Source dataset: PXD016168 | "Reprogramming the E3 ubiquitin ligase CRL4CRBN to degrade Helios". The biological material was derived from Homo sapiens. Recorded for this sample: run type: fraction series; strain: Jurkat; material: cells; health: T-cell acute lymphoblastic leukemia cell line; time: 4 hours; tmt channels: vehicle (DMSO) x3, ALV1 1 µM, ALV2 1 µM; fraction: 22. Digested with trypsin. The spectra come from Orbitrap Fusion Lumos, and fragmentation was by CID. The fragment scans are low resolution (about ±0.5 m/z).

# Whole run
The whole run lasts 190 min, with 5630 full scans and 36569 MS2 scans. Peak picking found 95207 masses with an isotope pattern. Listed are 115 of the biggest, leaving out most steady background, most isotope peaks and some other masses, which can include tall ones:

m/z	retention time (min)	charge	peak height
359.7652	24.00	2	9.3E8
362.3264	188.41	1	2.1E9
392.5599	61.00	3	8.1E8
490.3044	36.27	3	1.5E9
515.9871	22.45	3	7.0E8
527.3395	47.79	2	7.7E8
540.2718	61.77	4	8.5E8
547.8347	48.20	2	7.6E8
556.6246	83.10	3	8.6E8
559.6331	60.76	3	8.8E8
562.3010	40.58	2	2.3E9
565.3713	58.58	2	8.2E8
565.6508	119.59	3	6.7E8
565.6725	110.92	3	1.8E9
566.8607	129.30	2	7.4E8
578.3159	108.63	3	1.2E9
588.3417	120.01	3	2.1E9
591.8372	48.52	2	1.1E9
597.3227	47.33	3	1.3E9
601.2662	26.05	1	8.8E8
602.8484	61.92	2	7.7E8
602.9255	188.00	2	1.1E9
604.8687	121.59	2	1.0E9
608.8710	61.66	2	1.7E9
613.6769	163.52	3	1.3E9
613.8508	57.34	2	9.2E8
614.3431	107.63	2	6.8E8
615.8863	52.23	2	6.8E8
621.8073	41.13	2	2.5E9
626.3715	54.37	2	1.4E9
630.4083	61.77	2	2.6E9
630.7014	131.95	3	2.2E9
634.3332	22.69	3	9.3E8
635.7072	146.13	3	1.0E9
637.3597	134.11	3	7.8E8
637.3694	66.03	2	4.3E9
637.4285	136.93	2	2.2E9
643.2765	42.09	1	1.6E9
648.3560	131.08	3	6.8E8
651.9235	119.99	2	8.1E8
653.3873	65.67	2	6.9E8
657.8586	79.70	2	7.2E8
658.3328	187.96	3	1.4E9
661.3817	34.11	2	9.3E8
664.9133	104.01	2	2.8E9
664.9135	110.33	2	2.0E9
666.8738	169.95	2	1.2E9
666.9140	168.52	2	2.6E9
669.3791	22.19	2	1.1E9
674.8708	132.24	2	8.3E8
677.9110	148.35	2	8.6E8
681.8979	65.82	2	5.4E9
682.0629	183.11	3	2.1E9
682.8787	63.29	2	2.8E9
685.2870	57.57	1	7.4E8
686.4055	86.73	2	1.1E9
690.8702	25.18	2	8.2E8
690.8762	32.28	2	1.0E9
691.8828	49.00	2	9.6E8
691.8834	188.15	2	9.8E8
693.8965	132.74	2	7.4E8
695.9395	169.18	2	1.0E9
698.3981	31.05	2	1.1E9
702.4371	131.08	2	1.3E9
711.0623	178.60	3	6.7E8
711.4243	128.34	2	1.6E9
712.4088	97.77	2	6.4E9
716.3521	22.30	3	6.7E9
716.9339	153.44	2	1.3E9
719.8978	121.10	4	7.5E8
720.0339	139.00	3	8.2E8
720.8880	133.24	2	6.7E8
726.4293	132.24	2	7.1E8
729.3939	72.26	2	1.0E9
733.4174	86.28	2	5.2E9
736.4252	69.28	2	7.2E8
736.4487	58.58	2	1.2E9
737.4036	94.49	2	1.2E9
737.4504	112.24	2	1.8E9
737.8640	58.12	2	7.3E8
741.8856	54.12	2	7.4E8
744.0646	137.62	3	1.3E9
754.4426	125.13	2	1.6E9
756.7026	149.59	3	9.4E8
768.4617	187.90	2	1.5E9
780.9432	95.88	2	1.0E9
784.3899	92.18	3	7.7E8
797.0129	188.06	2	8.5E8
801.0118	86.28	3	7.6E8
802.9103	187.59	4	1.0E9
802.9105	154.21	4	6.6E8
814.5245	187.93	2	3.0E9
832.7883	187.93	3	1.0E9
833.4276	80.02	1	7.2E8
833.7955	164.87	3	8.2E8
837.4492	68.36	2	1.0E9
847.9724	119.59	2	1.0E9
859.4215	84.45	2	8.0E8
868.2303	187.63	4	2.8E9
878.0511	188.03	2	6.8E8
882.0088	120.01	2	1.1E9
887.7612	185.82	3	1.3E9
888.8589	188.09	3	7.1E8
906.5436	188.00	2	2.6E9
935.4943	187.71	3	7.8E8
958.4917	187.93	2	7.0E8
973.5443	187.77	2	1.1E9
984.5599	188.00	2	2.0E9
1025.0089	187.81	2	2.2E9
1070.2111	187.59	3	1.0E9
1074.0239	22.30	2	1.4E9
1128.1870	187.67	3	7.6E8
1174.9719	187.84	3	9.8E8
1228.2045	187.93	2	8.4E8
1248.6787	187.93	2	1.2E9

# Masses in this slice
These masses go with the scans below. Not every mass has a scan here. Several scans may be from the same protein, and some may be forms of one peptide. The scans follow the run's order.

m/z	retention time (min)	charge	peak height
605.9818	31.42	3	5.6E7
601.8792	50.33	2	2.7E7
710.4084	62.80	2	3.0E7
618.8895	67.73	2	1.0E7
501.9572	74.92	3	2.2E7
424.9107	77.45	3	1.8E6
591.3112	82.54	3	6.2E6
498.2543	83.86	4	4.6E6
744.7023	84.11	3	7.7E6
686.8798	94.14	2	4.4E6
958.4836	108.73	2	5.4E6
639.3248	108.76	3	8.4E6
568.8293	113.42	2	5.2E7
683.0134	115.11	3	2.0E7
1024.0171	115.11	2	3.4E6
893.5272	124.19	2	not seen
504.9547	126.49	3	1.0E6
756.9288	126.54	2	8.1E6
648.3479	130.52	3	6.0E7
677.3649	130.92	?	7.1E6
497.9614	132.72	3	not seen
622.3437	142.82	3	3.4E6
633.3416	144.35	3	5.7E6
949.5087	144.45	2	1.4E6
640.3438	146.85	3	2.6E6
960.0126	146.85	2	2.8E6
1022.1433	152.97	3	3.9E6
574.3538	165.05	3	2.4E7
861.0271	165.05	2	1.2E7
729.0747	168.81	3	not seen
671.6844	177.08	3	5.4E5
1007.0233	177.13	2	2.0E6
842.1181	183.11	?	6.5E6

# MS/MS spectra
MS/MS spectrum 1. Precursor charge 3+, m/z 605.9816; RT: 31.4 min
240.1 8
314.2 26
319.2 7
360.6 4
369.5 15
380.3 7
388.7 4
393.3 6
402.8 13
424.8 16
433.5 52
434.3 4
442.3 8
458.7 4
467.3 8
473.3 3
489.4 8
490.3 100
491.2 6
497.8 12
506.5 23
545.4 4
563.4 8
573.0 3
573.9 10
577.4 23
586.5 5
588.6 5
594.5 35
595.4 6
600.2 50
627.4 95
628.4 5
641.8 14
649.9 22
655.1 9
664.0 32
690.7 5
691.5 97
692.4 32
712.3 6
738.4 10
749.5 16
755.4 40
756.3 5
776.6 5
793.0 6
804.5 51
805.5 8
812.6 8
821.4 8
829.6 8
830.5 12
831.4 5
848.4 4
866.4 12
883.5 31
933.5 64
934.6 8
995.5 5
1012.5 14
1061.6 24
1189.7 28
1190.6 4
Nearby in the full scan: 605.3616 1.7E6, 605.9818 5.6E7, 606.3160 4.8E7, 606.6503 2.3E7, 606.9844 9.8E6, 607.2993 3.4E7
Labelled peaks:
- y3 +SGR, 319.2
- y5 +GN, 490.3
- y6 +H, 627.4
- y6++, 314.2
- y7 +Q, 755.4
- y8 +Q, 883.5
- y8++, 442.3
- y9 +E, 1012.5
- y10++ +I, 563.4
- y13++ +LAN, 712.3
- b1 +[+229.1629]-Y, 393.3
- b3 +LA, 577.4
- b4 +N, 691.5
- b5 +I, 804.5
- b5++, 402.8
- b6 +E, 933.5
- b6++, 467.3
- b7 +Q, 1061.6
- b8 +Q, 1189.7
- b9++ +H, 664.0
- b11++ +GN, 749.5
- b12++ +S, 793.0
- b13++ +G, 821.4
- y5-NH3, 473.3
- y7-NH3, 738.4
- y7-H2O++, 369.5
- y8-NH3, 866.4
- y9-NH3, 995.5
- y9-H2O++, 497.8
- b8-H2O++, 586.5
- b9-H2O++, 655.1
- b13-H2O++, 812.6
- a5, 776.6
- y4 or y8-H2O++, 433.5
- b2 or y9++, 506.5
- prec-H2O+++, 600.2
- y5 isotope, 491.2
- y6 isotope, 628.4
- y7 isotope, 756.3
- b5 isotope, 805.5
- b6 isotope, 934.6
- b8 isotope, 1190.6
Candidate: [+229.1629]-YLANIEQQHGNSGR
Reliability: 0.99
From: Nuclear pore complex protein Nup50 (NUP50, Q9UKX7)

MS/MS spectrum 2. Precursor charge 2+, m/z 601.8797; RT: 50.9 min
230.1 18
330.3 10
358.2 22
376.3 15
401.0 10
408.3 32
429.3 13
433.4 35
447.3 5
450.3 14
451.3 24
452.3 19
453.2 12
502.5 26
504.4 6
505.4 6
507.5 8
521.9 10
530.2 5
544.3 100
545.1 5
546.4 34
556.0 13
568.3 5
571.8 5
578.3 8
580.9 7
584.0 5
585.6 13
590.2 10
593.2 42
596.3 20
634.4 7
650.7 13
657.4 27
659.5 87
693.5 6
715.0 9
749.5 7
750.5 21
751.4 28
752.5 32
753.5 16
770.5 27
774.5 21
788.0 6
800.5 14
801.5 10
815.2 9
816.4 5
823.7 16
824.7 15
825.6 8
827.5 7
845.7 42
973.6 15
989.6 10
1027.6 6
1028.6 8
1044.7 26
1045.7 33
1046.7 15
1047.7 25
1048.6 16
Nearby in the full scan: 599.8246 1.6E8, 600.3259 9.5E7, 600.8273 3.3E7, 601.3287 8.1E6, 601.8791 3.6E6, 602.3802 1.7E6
Labelled peaks:
- y1 +K[+229.1629], 376.3
- y2 +G, 433.4
- y3 +I, 546.4
- y4 +I, 659.5
- y5 +D, 774.5
- y6 +A, 845.7
- b1 +[+229.1629]-Q, 358.2
- b2 +A, 429.3
- b3 +D, 544.3
- b4 +I, 657.4
- b5 +I, 770.5
- b5-H2O, 752.5
- a1, 330.3
- prec-H2O++, 593.2
Candidate: [+229.1629]-QADIIGK[+229.1629]
Reliability: 0.99
From: Glycerol-3-phosphate phosphatase (PGP, A6NDG6)

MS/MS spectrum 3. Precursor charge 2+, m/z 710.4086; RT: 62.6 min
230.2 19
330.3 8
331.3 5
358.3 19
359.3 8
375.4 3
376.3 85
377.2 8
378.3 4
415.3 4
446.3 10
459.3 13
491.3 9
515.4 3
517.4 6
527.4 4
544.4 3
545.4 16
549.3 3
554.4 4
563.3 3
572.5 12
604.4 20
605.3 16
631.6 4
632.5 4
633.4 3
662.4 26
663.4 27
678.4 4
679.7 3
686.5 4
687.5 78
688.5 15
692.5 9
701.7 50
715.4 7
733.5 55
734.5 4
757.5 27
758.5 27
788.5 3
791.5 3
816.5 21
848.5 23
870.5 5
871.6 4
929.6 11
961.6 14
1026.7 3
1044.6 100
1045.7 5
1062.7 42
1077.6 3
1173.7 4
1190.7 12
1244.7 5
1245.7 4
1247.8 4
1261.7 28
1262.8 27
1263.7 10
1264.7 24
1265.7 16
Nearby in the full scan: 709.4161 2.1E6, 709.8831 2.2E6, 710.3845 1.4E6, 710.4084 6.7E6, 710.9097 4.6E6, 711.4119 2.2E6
Labelled peaks:
- y1 +K[+229.1629], 376.3
- y2 +D, 491.3
- y3 +L, 604.4
- y4 +E, 733.5
- y5 +D, 848.5
- y6 +L, 961.6
- y7 +T, 1062.7
- b1 +[+229.1629]-Q, 358.3
- b2 +T, 459.3
- b3 +L, 572.5
- b4 +D, 687.5
- b5 +E, 816.5
- b6 +L, 929.6
- b7 +D, 1044.6
- y4-H2O, 715.4
- b3-H2O, 554.4
- b7-H2O, 1026.7
- a1, 330.3
- a3, 544.4
- a5, 788.5
- prec-H2O++, 701.7
- y1 isotope, 377.2
- b4 isotope, 688.5
- y4 isotope, 734.5
Candidate: [+229.1629]-QTLDELDK[+229.1629]
Reliability: 0.99
From: Hyaluronan mediated motility receptor (HMMR, O75330)

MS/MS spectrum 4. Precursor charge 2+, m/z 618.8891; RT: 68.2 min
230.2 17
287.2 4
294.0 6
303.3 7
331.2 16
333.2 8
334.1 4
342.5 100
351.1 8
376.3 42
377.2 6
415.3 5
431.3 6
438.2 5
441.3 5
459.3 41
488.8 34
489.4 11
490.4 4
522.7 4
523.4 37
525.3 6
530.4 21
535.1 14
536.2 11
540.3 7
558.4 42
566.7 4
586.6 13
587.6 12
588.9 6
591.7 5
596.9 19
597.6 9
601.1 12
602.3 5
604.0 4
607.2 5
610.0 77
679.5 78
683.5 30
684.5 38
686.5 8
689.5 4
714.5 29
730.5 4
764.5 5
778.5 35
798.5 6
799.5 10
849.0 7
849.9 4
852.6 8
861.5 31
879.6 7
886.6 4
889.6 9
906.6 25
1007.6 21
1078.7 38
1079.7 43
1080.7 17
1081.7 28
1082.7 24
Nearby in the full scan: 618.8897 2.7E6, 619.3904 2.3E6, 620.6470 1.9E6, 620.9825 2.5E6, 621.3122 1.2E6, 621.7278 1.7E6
Labelled peaks:
- y1 +K[+229.1629], 376.3
- y2 +F, 523.4
- y4 +GV, 679.5
- y5 +V, 778.5
- y6 +Q, 906.6
- b1 +[+229.1629]-T, 331.2
- b2 +Q, 459.3
- b3 +V, 558.4
- b5 +GV, 714.5
- b6 +F, 861.5
- y6-NH3, 889.6
- b2-H2O, 441.3
- b3-H2O, 540.3
- a1, 303.3
- a2, 431.3
- a3, 530.4
- a5, 686.5
- prec-H2O++, 610.0
- y1 isotope, 377.2
Candidate: [+229.1629]-TQVGVFK[+229.1629]
Reliability: 0.95
From: Zinc finger protein 592 (ZNF592, Q92610)

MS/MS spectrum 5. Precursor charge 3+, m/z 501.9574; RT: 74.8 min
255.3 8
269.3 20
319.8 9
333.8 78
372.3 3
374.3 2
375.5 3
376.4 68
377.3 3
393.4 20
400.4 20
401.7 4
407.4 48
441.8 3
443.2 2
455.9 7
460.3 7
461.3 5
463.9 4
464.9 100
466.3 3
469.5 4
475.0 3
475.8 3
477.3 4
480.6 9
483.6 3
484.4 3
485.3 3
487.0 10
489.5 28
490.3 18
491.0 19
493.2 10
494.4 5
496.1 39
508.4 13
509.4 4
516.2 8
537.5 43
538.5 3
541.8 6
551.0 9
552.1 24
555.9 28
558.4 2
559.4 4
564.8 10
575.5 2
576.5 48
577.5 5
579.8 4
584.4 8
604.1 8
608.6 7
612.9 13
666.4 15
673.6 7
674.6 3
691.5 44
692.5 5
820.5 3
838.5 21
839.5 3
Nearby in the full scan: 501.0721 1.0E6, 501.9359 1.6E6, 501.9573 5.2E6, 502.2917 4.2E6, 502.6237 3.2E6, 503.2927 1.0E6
Labelled peaks:
- y1 +K[+229.1629], 376.4
- y2 +L, 489.5
- y3 +S, 576.5
- y4 +D, 691.5
- y5 +F, 838.5
- y6++ +E, 484.4
- b2 +[+229.1629]-GL, 400.4
- b3 +H, 537.5
- b3++, 269.3
- b4 +E, 666.4
- b4++, 333.8
- b5++ +F, 407.4
- b6++ +D, 464.9
- b7++ +S, 508.4
- b8++ +L, 564.8
- y3-NH3, 559.4
- b8-H2O++, 555.9
- prec-H2O+++, 496.1
- y1 isotope, 377.3
- b3 isotope, 538.5
- y3 isotope, 577.5
- y4 isotope, 692.5
- y5 isotope, 839.5
Candidate: [+229.1629]-GLHEFDSLK[+229.1629]
Reliability: 0.99
From: Phosphatidylinositol 4,5-bisphosphate 3-kinase catalytic subunit beta isoform (PIK3CB, P42338)

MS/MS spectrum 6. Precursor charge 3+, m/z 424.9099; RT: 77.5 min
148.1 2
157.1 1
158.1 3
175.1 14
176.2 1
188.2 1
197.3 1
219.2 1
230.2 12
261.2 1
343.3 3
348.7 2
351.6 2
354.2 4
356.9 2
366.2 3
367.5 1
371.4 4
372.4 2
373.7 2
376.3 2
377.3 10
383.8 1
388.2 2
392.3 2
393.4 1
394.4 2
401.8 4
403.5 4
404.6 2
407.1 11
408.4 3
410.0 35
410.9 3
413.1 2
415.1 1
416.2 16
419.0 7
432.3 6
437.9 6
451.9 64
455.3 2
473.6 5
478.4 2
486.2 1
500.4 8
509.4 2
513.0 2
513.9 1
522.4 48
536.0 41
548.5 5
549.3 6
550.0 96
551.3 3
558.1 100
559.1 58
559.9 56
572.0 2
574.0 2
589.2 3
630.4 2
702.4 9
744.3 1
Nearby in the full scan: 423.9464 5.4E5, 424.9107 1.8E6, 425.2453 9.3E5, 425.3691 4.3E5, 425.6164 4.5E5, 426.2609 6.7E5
Labelled peaks: none
Candidate: no reliable match

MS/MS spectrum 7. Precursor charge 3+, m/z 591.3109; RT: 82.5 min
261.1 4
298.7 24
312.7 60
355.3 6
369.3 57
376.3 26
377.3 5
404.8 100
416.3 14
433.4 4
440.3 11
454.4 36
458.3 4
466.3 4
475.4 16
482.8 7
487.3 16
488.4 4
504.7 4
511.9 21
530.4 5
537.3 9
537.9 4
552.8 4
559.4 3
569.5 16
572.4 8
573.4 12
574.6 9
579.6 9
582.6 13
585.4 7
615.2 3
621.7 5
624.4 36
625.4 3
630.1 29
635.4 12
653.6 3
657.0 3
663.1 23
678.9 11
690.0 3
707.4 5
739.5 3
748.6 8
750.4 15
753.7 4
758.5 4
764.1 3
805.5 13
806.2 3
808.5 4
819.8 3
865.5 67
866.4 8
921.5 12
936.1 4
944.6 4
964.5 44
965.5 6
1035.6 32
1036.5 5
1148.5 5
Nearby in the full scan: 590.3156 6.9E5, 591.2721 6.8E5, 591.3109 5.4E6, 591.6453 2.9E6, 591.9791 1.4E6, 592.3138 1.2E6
Labelled peaks:
- y5, 635.4
- y6 +D, 750.4
- y7 +N[+0.9840], 865.5
- y7++, 433.4
- y8 +V, 964.5
- y8++, 482.8
- y9 +A, 1035.6
- y10 +L, 1148.5
- y12++ +AH, 678.9
- b2 +[+229.1629]-GE, 416.3
- b3 +A, 487.3
- b4 +H, 624.4
- b4++, 312.7
- b5++ +L, 369.3
- b6 +A, 808.5
- b6++, 404.8
- b7++ +V, 454.4
- b8++ +N[+0.9840], 511.9
- b9++ +D, 569.5
- b11++ +FE, 707.4
- b12++ +L, 764.1
- b4 isotope, 625.4
- y7 isotope, 866.4
- y8 isotope, 965.5
- y9 isotope, 1036.5
Candidate: [+229.1629]-GEAHLAVN[+0.9840]DFELAR
Reliability: 0.99
From: Peptidyl-prolyl cis-trans isomerase FKBP4 (FKBP4, Q02790)

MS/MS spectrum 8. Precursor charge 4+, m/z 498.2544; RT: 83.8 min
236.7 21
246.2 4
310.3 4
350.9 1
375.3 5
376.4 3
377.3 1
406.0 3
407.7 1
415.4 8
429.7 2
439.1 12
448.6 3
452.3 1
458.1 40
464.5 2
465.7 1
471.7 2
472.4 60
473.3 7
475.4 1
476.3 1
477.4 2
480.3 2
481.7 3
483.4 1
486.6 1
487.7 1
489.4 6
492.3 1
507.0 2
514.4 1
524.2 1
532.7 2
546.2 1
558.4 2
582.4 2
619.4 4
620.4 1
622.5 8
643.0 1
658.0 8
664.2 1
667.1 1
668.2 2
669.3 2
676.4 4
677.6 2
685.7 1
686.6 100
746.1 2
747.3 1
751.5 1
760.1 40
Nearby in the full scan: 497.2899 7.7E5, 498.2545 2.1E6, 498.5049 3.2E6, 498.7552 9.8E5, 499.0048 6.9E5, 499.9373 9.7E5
Labelled peaks:
- y2 +AR, 246.2
- y3 +E, 375.3
- y4 +P, 472.4
- y4++, 236.7
- y5 +F, 619.4
- y5++, 310.3
- y6 +G, 676.4
- b8++, 622.5
- b8+++, 415.4
- b9++ +A, 658.0
- b9+++, 439.1
- b10++ +G, 686.6
- b10+++, 458.1
- b11++ +F, 760.1
- y4 isotope, 473.3
- y5 isotope, 620.4
Candidate: [+229.1629]-FHIYHMGQAGFPEAR
Reliability: 0.99
From: G protein-coupled receptor kinase 6 (GRK6, P43250)

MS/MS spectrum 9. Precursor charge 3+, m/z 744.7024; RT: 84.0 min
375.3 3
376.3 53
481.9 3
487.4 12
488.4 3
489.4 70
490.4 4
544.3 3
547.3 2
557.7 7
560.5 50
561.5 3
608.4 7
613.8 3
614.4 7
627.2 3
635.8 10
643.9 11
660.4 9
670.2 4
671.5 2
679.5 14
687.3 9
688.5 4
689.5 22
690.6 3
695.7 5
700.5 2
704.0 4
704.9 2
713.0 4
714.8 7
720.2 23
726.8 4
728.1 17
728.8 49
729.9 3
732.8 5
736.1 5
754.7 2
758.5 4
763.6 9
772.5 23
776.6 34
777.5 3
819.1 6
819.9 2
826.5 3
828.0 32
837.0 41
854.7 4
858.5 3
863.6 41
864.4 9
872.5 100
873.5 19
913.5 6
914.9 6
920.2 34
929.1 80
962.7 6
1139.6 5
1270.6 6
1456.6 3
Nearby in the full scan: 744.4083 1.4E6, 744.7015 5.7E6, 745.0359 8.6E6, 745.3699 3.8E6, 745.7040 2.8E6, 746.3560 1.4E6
Labelled peaks: none
Candidate: no peptide assigned

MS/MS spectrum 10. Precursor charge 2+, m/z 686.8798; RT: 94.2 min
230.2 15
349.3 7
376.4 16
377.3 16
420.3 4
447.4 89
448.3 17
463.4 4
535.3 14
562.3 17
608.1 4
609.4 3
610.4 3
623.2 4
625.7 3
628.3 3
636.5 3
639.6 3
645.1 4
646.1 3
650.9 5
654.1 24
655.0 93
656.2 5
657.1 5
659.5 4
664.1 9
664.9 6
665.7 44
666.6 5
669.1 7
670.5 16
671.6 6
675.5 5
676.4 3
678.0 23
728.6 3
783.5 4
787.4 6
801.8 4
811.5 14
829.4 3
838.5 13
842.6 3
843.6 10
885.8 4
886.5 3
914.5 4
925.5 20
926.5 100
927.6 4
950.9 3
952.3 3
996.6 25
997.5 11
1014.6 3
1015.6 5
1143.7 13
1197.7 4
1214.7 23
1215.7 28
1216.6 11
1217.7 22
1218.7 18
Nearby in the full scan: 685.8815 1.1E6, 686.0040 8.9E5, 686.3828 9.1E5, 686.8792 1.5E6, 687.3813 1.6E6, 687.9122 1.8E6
Labelled peaks:
- y1 +K[+229.1629], 376.4
- y2 +A, 447.4
- y3 +D, 562.3
- y5 +FE, 838.5
- y6 +S, 925.5
- y6++, 463.4
- y7 +A, 996.6
- b1 +[+229.1629]-F, 377.3
- b2 +A, 448.3
- b3 +S, 535.3
- b5 +FE, 811.5
- b6 +D, 926.5
- a1, 349.3
- a5, 783.5
- prec-H2O++, 678.0
- b6 isotope, 927.6
Candidate: [+229.1629]-FASFEDAK[+229.1629]
Reliability: 0.99
From: Nucleolin (NCL, P19338)

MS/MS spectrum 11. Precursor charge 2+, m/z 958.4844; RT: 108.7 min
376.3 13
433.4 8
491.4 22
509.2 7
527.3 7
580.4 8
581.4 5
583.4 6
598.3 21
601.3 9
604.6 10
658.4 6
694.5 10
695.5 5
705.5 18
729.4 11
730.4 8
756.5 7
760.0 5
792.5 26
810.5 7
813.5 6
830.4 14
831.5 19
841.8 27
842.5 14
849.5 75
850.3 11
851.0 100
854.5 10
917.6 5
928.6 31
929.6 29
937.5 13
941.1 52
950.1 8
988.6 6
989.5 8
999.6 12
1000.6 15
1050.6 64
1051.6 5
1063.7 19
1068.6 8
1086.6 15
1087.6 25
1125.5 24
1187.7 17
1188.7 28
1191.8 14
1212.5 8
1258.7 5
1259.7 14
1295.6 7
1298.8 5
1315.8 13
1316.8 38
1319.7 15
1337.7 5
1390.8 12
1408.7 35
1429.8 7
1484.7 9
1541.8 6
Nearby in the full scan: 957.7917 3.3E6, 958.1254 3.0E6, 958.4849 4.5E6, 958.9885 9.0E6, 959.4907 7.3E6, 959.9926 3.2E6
Labelled peaks:
- y1 +K[+229.1629], 376.3
- y2 +G, 433.4
- y3 +F, 580.4
- y4 +N, 694.5
- y6 +SF, 928.6
- y7 +A, 999.6
- y8 +S, 1086.6
- y9 +T, 1187.7
- y10 +A, 1258.7
- y11 +G, 1315.8
- b6, 601.3
- b8 +GA, 729.4
- b9 +T, 830.4
- b10 +S, 917.6
- b11 +A, 988.6
- y8-H2O, 1068.6
- y11-NH3, 1298.8
- b6-H2O, 583.4
- y4 isotope, 695.5
Candidate: TDPSSLGATSASFNFGK[+229.1629]
Reliability: 0.99
From: Nuclear pore complex protein Nup50 (NUP50, Q9UKX7)

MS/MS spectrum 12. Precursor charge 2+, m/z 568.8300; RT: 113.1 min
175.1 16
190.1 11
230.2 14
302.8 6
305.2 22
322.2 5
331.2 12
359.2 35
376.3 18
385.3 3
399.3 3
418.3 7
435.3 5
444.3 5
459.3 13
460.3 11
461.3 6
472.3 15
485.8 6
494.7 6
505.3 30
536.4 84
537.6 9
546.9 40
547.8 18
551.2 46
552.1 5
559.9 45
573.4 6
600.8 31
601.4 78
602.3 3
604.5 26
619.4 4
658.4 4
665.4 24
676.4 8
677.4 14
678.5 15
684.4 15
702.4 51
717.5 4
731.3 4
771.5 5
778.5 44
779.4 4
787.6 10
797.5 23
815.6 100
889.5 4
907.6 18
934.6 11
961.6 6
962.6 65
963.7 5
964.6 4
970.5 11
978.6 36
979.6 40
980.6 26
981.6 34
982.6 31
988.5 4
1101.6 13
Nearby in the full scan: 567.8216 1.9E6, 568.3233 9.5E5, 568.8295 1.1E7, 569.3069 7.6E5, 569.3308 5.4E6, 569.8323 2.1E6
Labelled peaks:
- y1 +R, 175.1
- y2 +F, 322.2
- y3 +L, 435.3
- y4 +T, 536.4
- y5 +E, 665.4
- y6 +L, 778.5
- b1 +[+229.1629]-E, 359.2
- b2 +L, 472.3
- b3 +E, 601.4
- b4 +T, 702.4
- b5 +L, 815.6
- b6 +F, 962.6
- y2-NH3, 305.2
- y3-NH3, 418.3
- b4-H2O, 684.4
- b5-H2O, 797.5
- a1, 331.2
- a2, 444.3
- a3, 573.4
- a5, 787.6
- a6, 934.6
- prec-H2O++, 559.9
- y4 isotope, 537.6
- b3 isotope, 602.3
- y6 isotope, 779.4
- b6 isotope, 963.7
Candidate: [+229.1629]-ELETLFR
Reliability: 0.99
From: T-cell surface glycoprotein CD1a (CD1A, P06126)

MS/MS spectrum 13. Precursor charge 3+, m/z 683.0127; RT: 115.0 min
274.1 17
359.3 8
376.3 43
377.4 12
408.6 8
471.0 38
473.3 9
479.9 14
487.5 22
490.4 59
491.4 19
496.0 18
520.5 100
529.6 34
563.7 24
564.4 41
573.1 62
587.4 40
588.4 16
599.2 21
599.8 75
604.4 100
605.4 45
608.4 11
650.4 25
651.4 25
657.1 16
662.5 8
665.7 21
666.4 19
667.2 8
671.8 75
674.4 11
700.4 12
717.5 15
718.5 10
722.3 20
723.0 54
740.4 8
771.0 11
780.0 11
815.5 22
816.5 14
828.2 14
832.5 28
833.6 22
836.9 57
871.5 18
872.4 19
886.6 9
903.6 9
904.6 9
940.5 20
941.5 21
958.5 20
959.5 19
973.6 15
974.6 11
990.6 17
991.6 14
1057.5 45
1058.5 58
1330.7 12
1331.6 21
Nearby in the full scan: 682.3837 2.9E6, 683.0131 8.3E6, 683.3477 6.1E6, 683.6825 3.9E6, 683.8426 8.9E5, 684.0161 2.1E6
Labelled peaks:
- y1 +K[+229.1629], 376.3
- y2 +N, 490.4
- y3 +N, 604.4
- y4 +L, 717.5
- y5 +D, 832.5
- y6 +A, 903.6
- y7 +S, 990.6
- y7++, 496.0
- b4, 740.4
- b5 +M, 871.5
- b6 +S, 958.5
- b7 +V, 1057.5
- b7++, 529.6
- b8++ +S, 573.1
- b9++ +A, 608.4
- b10 +D, 1330.7
- b10++, 665.7
- y2-NH3, 473.3
- y3-NH3, 587.4
- y4-NH3, 700.4
- y5-NH3, 815.5
- y6-NH3, 886.6
- y7-NH3, 973.6
- b6-H2O, 940.5
- b7-H2O++, 520.5
- y1-NH3 or y4++, 359.3
- b11++ or b4-H2O, 722.3
- y1 isotope, 377.4
- y2 isotope, 491.4
- y3-NH3 isotope, 588.4
- y3 isotope, 605.4
- y5-NH3 isotope, 816.5
- y7-NH3 isotope, 974.6
- y7 isotope, 991.6
Candidate: [+229.1629]-MYTDMSVSADLNNK[+229.1629]
Reliability: 0.99
From: Cullin-2 (CUL2, Q13617)

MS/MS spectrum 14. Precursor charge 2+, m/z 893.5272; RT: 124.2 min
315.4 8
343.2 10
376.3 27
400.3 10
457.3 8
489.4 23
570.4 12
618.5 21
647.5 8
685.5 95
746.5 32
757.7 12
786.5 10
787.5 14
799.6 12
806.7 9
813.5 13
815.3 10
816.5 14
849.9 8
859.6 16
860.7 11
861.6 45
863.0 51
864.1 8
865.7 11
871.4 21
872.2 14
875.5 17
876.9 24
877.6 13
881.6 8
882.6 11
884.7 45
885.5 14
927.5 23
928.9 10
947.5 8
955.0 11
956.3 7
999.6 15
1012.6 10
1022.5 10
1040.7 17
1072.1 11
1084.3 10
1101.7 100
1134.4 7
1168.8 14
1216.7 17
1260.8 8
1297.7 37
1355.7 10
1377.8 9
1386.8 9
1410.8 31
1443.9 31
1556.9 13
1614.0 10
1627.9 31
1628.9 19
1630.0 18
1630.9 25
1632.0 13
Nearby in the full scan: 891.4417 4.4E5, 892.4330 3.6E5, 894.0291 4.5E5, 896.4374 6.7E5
Labelled peaks:
- y1 +K[+229.1629], 376.3
- y2 +I, 489.4
- y3 +E, 618.5
- y4 +Q, 746.5
- y5 +I, 859.6
- y7 +NQ, 1101.7
- y8 +D, 1216.7
- y10 +GL, 1386.8
- y11 +G, 1443.9
- b1 +[+229.1629]-I, 343.2
- b2 +G, 400.3
- b3 +G, 457.3
- b4 +L, 570.4
- b5 +D, 685.5
- b6 +N, 799.6
- b7 +Q, 927.5
- b8 +I, 1040.7
- b9 +Q, 1168.8
- b10 +E, 1297.7
- b11 +I, 1410.8
- a1, 315.4
- a8, 1012.6
- prec-H2O++, 884.7
- y5 isotope, 860.7
Candidate: [+229.1629]-IGGLDNQIQEIK[+229.1629]
Reliability: 0.99
From: 26S proteasome regulatory subunit 4 (PSMC1, P62191)

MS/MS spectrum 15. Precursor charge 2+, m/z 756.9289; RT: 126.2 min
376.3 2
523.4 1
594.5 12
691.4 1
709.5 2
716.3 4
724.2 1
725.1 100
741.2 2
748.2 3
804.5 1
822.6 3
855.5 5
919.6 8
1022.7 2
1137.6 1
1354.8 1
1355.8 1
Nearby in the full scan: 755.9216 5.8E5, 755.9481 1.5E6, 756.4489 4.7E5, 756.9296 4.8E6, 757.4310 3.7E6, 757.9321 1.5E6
Labelled peaks:
- y1 +K[+229.1629], 376.3
- y2 +F, 523.4
- y3 +A, 594.5
- y4 +D, 709.5
- y5 +I, 822.6
- y7 +SI, 1022.7
- b6, 919.6
- b8 +AF, 1137.6
- prec-H2O++, 748.2
Candidate: [+229.1629]-NM[+15.9949]SIIDAFK[+229.1629]
Reliability: 0.99
From: Double-strand break repair protein MRE11 (MRE11, P49959)

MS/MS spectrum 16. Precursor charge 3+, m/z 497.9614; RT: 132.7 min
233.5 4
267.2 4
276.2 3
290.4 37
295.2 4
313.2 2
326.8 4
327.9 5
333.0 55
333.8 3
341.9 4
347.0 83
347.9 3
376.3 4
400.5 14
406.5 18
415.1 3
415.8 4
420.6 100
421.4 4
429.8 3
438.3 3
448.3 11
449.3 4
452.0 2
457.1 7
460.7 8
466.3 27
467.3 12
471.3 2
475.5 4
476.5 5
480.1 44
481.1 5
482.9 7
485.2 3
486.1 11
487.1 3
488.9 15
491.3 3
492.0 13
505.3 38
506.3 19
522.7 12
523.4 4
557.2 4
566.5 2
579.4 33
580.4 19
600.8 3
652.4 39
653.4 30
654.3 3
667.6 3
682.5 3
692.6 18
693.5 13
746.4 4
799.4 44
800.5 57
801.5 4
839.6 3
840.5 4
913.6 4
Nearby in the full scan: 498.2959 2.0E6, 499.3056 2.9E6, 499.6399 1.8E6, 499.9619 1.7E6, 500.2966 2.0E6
Labelled peaks:
- y4, 448.3
- y5 +G, 505.3
- y6 +F, 652.4
- y6++, 326.8
- y7 +F, 799.4
- y7++, 400.5
- b2 +[+229.1629]-VH, 466.3
- b3 +L, 579.4
- b3++, 290.4
- b4 +I, 692.6
- b4++, 347.0
- b5 +F, 839.6
- b5++, 420.6
- b7++ +FG, 522.7
- prec-H2O+++, 492.0
- y4 isotope, 449.3
Candidate: [+229.1629]-VHLIFFGSSVR via the M+1 peak
Reliability: 0.99
From: CST complex subunit CTC1 (CTC1, Q2NKJ3)

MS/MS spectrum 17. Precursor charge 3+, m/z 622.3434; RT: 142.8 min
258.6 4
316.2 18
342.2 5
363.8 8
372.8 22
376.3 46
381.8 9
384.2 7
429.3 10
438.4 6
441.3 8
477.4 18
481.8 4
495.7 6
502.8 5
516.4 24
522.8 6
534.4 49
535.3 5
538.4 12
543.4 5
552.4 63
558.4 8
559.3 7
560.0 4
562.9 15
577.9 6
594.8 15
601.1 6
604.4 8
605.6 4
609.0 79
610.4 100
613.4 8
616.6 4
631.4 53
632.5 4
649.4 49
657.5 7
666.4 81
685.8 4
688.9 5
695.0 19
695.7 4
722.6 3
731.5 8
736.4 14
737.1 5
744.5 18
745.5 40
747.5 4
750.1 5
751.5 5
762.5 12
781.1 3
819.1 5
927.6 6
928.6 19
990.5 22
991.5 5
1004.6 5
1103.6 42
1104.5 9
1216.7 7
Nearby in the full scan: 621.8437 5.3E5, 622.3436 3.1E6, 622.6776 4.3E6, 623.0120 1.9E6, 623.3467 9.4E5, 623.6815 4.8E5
Labelled peaks:
- y1 +K[+229.1629], 376.3
- y2 +T, 477.4
- y3 +G, 534.4
- y4 +D, 649.4
- y5 +L, 762.5
- y5++, 381.8
- y6++ +L, 438.4
- y8++ +GW, 560.0
- y9++ +T, 610.4
- b6, 747.5
- b8 +GW, 990.5
- b8++, 495.7
- b9 +L, 1103.6
- b9++, 552.4
- b10 +L, 1216.7
- b10++, 609.0
- b11++ +D, 666.4
- b12++ +G, 695.0
- b13++ +T, 745.5
- y3-H2O, 516.4
- y5-H2O, 744.5
- b9-H2O++, 543.4
- b13-H2O++, 736.4
- y3 isotope, 535.3
- b8 isotope, 991.5
- b9 isotope, 1104.5
Candidate: VFVHYTGWLLDGTK[+229.1629]
Reliability: 0.98
From: Peptidyl-prolyl cis-trans isomerase FKBP4 (FKBP4, Q02790)

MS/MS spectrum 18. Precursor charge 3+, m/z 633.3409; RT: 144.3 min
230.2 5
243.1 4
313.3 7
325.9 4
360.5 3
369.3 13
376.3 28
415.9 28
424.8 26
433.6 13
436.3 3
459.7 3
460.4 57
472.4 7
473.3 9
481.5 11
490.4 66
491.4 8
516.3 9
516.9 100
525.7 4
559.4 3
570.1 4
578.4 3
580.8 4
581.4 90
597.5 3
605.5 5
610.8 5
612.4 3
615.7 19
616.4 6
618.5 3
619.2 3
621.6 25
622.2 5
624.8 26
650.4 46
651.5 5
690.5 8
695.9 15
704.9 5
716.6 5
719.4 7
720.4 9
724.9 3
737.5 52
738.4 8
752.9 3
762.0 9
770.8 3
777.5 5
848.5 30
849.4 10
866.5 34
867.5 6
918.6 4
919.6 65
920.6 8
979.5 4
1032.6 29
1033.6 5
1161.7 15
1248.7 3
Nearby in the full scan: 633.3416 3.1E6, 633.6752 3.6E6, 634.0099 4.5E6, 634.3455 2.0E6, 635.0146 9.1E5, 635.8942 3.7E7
Labelled peaks:
- y1 +K[+229.1629], 376.3
- y3 +C[+57.0215]N, 650.4
- y3++, 325.9
- y4 +S, 737.5
- y4++, 369.3
- y5 +E, 866.5
- y6 +I, 979.5
- b4, 690.5
- b5 +S, 777.5
- b6 +A, 848.5
- b6++, 424.8
- b7 +A, 919.6
- b7++, 460.4
- b8 +I, 1032.6
- b8++, 516.9
- b9 +E, 1161.7
- b9++, 581.4
- b10 +S, 1248.7
- b10++, 624.8
- b12++ +C[+57.0215]N, 762.0
- y2-NH3, 473.3
- y4-H2O, 719.4
- y4-NH3, 720.4
- y6-H2O++, 481.5
- b6-H2O++, 415.9
- b11-H2O++, 695.9
- b12-H2O++, 752.9
- y2 or y6++, 490.4
- y3 isotope, 651.5
- y4 isotope, 738.4
- y5 isotope, 867.5
- b7 isotope, 920.6
Candidate: [+229.1629]-LQ[+0.9840]AFSAAIESC[+57.0215]NK[+229.1629]
Reliability: 0.95
From: Peptidyl-prolyl cis-trans isomerase FKBP4 (FKBP4, Q02790)

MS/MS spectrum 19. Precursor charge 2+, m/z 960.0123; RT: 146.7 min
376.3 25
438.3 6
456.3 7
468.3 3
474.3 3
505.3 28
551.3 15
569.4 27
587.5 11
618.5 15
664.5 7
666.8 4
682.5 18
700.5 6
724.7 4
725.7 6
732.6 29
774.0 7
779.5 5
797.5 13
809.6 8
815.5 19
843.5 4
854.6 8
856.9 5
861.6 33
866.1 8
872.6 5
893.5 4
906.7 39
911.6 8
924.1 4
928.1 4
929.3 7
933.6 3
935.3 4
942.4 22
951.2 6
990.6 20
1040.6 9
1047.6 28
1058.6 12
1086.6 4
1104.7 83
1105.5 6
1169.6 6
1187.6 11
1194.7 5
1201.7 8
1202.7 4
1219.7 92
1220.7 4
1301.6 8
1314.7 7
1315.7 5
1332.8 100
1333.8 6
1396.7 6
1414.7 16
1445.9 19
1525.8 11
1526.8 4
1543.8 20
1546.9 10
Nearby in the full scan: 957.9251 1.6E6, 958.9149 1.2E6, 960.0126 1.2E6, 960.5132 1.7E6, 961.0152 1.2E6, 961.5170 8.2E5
Labelled peaks:
- y1 +K[+229.1629], 376.3
- y2 +E, 505.3
- y3 +L, 618.5
- y4 +N, 732.6
- y5 +E, 861.6
- y6 +E, 990.6
- y7 +G, 1047.6
- y8 +G, 1104.7
- y9 +D, 1219.7
- y10 +L, 1332.8
- y11 +I, 1445.9
- y12 +T, 1546.9
- y12++, 774.0
- y13++ +A, 809.6
- y14++ +L, 866.1
- b5, 474.3
- b6 +I, 587.5
- b7 +L, 700.5
- b8 +D, 815.5
- b9 +G, 872.6
- b11 +GE, 1058.6
- b12 +E, 1187.6
- b13 +N, 1301.6
- b14 +L, 1414.7
- b15 +E, 1543.8
- y5-H2O, 843.5
- y8-H2O, 1086.6
- y9-H2O, 1201.7
- y10-H2O, 1314.7
- b5-H2O, 456.3
- b6-H2O, 569.4
- b7-H2O, 682.5
- b8-H2O, 797.5
- b9-H2O, 854.6
- b10-H2O, 911.6
- b11-H2O, 1040.6
- b12-H2O, 1169.6
- b14-H2O, 1396.7
- b15-H2O, 1525.8
- prec-H2O++, 951.2
- y8 isotope, 1105.5
- y9 isotope, 1220.7
- y10 isotope, 1333.8
Candidate: TSLATILDGGEENLEK[+229.1629]
Reliability: 0.99
From: Negative elongation factor C/D (NELFCD, Q8IXH7)

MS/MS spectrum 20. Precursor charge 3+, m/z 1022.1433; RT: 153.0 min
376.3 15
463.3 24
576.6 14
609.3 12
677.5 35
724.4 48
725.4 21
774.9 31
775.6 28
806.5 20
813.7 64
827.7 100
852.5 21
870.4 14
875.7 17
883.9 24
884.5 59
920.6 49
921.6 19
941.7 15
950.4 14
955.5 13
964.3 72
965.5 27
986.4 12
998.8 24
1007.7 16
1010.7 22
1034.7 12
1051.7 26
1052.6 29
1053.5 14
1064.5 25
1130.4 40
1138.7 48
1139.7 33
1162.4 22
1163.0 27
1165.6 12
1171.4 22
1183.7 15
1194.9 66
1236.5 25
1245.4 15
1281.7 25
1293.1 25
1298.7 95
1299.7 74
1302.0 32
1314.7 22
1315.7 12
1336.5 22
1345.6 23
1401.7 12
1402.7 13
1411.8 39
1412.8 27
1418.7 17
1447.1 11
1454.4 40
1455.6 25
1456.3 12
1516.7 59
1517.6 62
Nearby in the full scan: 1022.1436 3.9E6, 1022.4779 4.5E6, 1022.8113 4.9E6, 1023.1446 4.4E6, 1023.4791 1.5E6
Labelled peaks:
- y1 +K[+229.1629], 376.3
- y2 +S, 463.3
- y3 +L, 576.6
- y4 +T, 677.5
- y5 +E, 806.5
- y6 +N, 920.6
- y7 +M, 1051.7
- y8 +S, 1138.7
- y9 +C[+57.0215], 1298.7
- y10 +L, 1411.8
- y11++ +H, 774.9
- y14++ +MSD, 941.7
- y18++, 1171.4
- b3 +[+229.1629]-SYE, 609.3
- b4 +D, 724.4
- b5 +Q, 852.5
- b7 +LS, 1052.6
- b8 +M, 1183.7
- b9 +M, 1314.7
- b10 +S, 1401.7
- b11 +D, 1516.7
- b12++ +H, 827.7
- b13++ +L, 883.9
- b14++ +C[+57.0215], 964.3
- b15++ +S, 1007.7
- b17++ +MN, 1130.4
- b18++ +E, 1194.9
- b19++ +T, 1245.4
- b20++ +L, 1302.0
- b21++ +S, 1345.6
- y9-NH3, 1281.7
- b8-H2O, 1165.6
- b4 isotope, 725.4
- y6 isotope, 921.6
- b7 isotope, 1053.5
- y8 isotope, 1139.7
- y9 isotope, 1299.7
- b9 isotope, 1315.7
- b10 isotope, 1402.7
- y10 isotope, 1412.8
- b11 isotope, 1517.6
Candidate: [+229.1629]-SYEDQLSMMSDHLC[+57.0215]SMNETLSK[+229.1629]
Reliability: 0.99
From: Protein phosphatase 1 regulatory subunit 21 (PPP1R21, Q6ZMI0)

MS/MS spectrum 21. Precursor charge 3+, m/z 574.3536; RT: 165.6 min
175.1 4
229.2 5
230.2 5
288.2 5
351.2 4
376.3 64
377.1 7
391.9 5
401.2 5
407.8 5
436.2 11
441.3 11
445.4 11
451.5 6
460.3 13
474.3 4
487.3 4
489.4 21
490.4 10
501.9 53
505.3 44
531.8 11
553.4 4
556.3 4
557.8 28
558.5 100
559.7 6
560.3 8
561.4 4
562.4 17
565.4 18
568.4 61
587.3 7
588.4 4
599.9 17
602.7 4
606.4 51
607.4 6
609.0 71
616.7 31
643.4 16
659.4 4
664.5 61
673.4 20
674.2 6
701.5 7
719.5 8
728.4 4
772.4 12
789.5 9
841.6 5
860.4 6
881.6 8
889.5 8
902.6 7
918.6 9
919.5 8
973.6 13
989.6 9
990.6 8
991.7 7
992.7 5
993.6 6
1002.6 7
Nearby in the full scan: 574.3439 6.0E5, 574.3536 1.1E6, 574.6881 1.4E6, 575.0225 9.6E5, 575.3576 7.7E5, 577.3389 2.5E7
Labelled peaks:
- y1 +K[+229.1629], 376.3
- y2 +E, 505.3
- y3 +T, 606.4
- y4 +L, 719.5
- b7, 889.5
- b7++, 445.4
- b8 +L, 1002.6
- b8++, 501.9
- b9++ +L, 558.5
- b10++ +T, 609.0
- b11++ +E, 673.4
- y4-H2O, 701.5
- y7-NH3, 973.6
- b7-H2O++, 436.2
- b10-H2O++, 599.9
- b11-H2O++, 664.5
- a3, 489.4
- prec-H2O+++, 568.4
- y1 isotope, 377.1
- y3 isotope, 607.4
Candidate: [+229.1629]-SISITSALLTEK[+229.1629]
Reliability: 0.98
From: CAP-Gly domain-containing linker protein 1 (CLIP1, P30622)

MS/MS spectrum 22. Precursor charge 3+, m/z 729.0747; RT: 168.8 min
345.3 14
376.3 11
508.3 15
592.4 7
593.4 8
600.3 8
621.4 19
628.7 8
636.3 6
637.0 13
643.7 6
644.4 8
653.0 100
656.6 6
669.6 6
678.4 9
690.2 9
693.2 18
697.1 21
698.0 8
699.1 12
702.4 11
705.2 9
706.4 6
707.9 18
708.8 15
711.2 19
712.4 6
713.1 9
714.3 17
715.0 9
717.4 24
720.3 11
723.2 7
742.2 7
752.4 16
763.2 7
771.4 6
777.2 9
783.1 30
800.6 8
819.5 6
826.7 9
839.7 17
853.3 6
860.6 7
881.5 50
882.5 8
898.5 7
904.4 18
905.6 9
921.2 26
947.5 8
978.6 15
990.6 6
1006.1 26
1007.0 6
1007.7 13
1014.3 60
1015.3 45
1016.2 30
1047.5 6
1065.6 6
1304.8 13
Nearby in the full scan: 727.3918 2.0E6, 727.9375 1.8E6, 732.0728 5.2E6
Labelled peaks:
- y5, 860.6
- y6 +F, 1007.7
- y9 +PSI, 1304.8
- y9++, 653.0
- y10++ +E, 717.4
- y11++ +M, 783.1
- y12++ +I, 839.7
- y13++ +Y, 921.2
- b1 +[+229.1629]-D, 345.3
- b2 +Y, 508.3
- b3 +I, 621.4
- b4 +M, 752.4
- b5 +E, 881.5
- b6 +P, 978.6
- b7 +S, 1065.6
- b10++ +IFN, 720.3
- b13++ +TLK[+229.1629], 1006.1
- y6-NH3, 990.6
- b7-H2O, 1047.5
- a3, 593.4
- prec-H2O+++, 723.2
- b5 isotope, 882.5
Candidate: [+229.1629]-DYIMEPSIFNTLK[+229.1629]R
Reliability: 0.99
From: Negative elongation factor C/D (NELFCD, Q8IXH7)

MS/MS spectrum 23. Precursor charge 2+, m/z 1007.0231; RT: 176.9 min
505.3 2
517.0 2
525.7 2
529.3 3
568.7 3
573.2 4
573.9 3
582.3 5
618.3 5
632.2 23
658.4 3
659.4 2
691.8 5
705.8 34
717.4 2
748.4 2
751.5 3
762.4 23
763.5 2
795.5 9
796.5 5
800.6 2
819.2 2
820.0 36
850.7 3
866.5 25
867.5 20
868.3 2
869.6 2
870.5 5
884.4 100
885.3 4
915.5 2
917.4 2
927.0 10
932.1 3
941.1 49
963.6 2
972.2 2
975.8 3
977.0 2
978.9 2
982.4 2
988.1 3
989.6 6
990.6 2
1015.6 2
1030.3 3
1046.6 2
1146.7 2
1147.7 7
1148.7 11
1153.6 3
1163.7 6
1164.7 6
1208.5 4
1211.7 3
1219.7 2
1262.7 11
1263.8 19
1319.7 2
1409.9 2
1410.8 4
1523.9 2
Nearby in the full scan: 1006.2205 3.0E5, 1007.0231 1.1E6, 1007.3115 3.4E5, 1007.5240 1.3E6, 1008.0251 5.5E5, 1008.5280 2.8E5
Labelled peaks:
- y6, 751.5
- y10, 1147.7
- b3 +[+229.1629]-VAE, 529.3
- b4 +E, 658.4
- b5 +H, 795.5
- b6 +A, 866.5
- b9 +PSI, 1163.7
- b10 +V, 1262.7
- b10++, 632.2
- b11 +F, 1409.9
- b11++, 705.8
- b12++ +I, 762.4
- b14++ +DE, 884.4
- b5 isotope, 796.5
Candidate: [+229.1629]-VAEEHAPSIVFIDEID
Reliability: 0.99
From: 26S proteasome regulatory subunit 4 (PSMC1, P62191)

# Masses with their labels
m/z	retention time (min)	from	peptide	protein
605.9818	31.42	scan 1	[+229.1629]-YLANIEQQHGNSGR	NUP50
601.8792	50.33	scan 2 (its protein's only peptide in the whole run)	[+229.1629]-QADIIGK[+229.1629]	PGP (rests on one peptide)
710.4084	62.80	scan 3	[+229.1629]-QTLDELDK[+229.1629]	HMMR
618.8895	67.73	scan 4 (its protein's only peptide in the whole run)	[+229.1629]-TQVGVFK[+229.1629]	ZNF592 (rests on one peptide)
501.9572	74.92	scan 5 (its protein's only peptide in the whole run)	[+229.1629]-GLHEFDSLK[+229.1629]	PIK3CB (rests on one peptide)
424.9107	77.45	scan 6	unlabelled	-
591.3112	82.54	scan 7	[+229.1629]-GEAHLAVN[+0.9840]DFELAR	FKBP4
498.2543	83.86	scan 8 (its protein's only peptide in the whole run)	[+229.1629]-FHIYHMGQAGFPEAR	GRK6 (rests on one peptide)
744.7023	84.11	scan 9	unlabelled	-
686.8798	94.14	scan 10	[+229.1629]-FASFEDAK[+229.1629]	NCL
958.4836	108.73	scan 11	TDPSSLGATSASFNFGK[+229.1629]	NUP50
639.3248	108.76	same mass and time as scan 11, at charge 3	TDPSSLGATSASFNFGK[+229.1629]	NUP50
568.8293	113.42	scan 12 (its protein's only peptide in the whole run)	[+229.1629]-ELETLFR	CD1A (rests on one peptide)
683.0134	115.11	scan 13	[+229.1629]-MYTDMSVSADLNNK[+229.1629]	CUL2
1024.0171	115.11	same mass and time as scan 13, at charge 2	[+229.1629]-MYTDMSVSADLNNK[+229.1629]	CUL2
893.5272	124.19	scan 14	[+229.1629]-IGGLDNQIQEIK[+229.1629]	PSMC1
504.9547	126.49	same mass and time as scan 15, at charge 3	[+229.1629]-NM[+15.9949]SIIDAFK[+229.1629]	MRE11
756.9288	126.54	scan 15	[+229.1629]-NM[+15.9949]SIIDAFK[+229.1629]	MRE11
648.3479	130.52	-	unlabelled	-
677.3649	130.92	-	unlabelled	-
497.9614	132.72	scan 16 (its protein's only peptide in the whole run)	[+229.1629]-VHLIFFGSSVR via the M+1 peak	CTC1 (rests on one peptide)
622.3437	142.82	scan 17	VFVHYTGWLLDGTK[+229.1629]	FKBP4
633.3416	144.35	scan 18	[+229.1629]-LQ[+0.9840]AFSAAIESC[+57.0215]NK[+229.1629]	FKBP4
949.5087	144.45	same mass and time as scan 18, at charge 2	[+229.1629]-LQ[+0.9840]AFSAAIESC[+57.0215]NK[+229.1629]	FKBP4
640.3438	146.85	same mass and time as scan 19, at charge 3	TSLATILDGGEENLEK[+229.1629]	NELFCD
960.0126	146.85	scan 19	TSLATILDGGEENLEK[+229.1629]	NELFCD
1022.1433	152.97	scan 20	[+229.1629]-SYEDQLSMMSDHLC[+57.0215]SMNETLSK[+229.1629]	PPP1R21
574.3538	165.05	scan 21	[+229.1629]-SISITSALLTEK[+229.1629]	CLIP1
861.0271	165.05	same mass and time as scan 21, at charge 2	[+229.1629]-SISITSALLTEK[+229.1629]	CLIP1
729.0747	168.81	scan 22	[+229.1629]-DYIMEPSIFNTLK[+229.1629]R	NELFCD
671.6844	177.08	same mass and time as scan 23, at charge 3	[+229.1629]-VAEEHAPSIVFIDEID	PSMC1
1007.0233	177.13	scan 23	[+229.1629]-VAEEHAPSIVFIDEID	PSMC1
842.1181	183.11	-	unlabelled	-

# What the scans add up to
- Scans 1 and 11: 2 peptides of Nuclear pore complex protein Nup50 (NUP50, Q9UKX7). These scans cover residues 193-206 and 259-275 of its 468 residues.
- Scans 7, 17 and 18: 3 peptides of Peptidyl-prolyl cis-trans isomerase FKBP4 (FKBP4, Q02790). These scans cover residues 53-66, 332-344 and 360-373 of its 459 residues.
- Scans 14 and 23: 2 peptides of 26S proteasome regulatory subunit 4 (PSMC1, P62191). These scans cover residues 187-198 and 273-288 of its 440 residues.
- Scans 19 and 22: 2 peptides of Negative elongation factor C/D (NELFCD, Q8IXH7). These scans cover residues 55-68 and 207-222 of its 590 residues.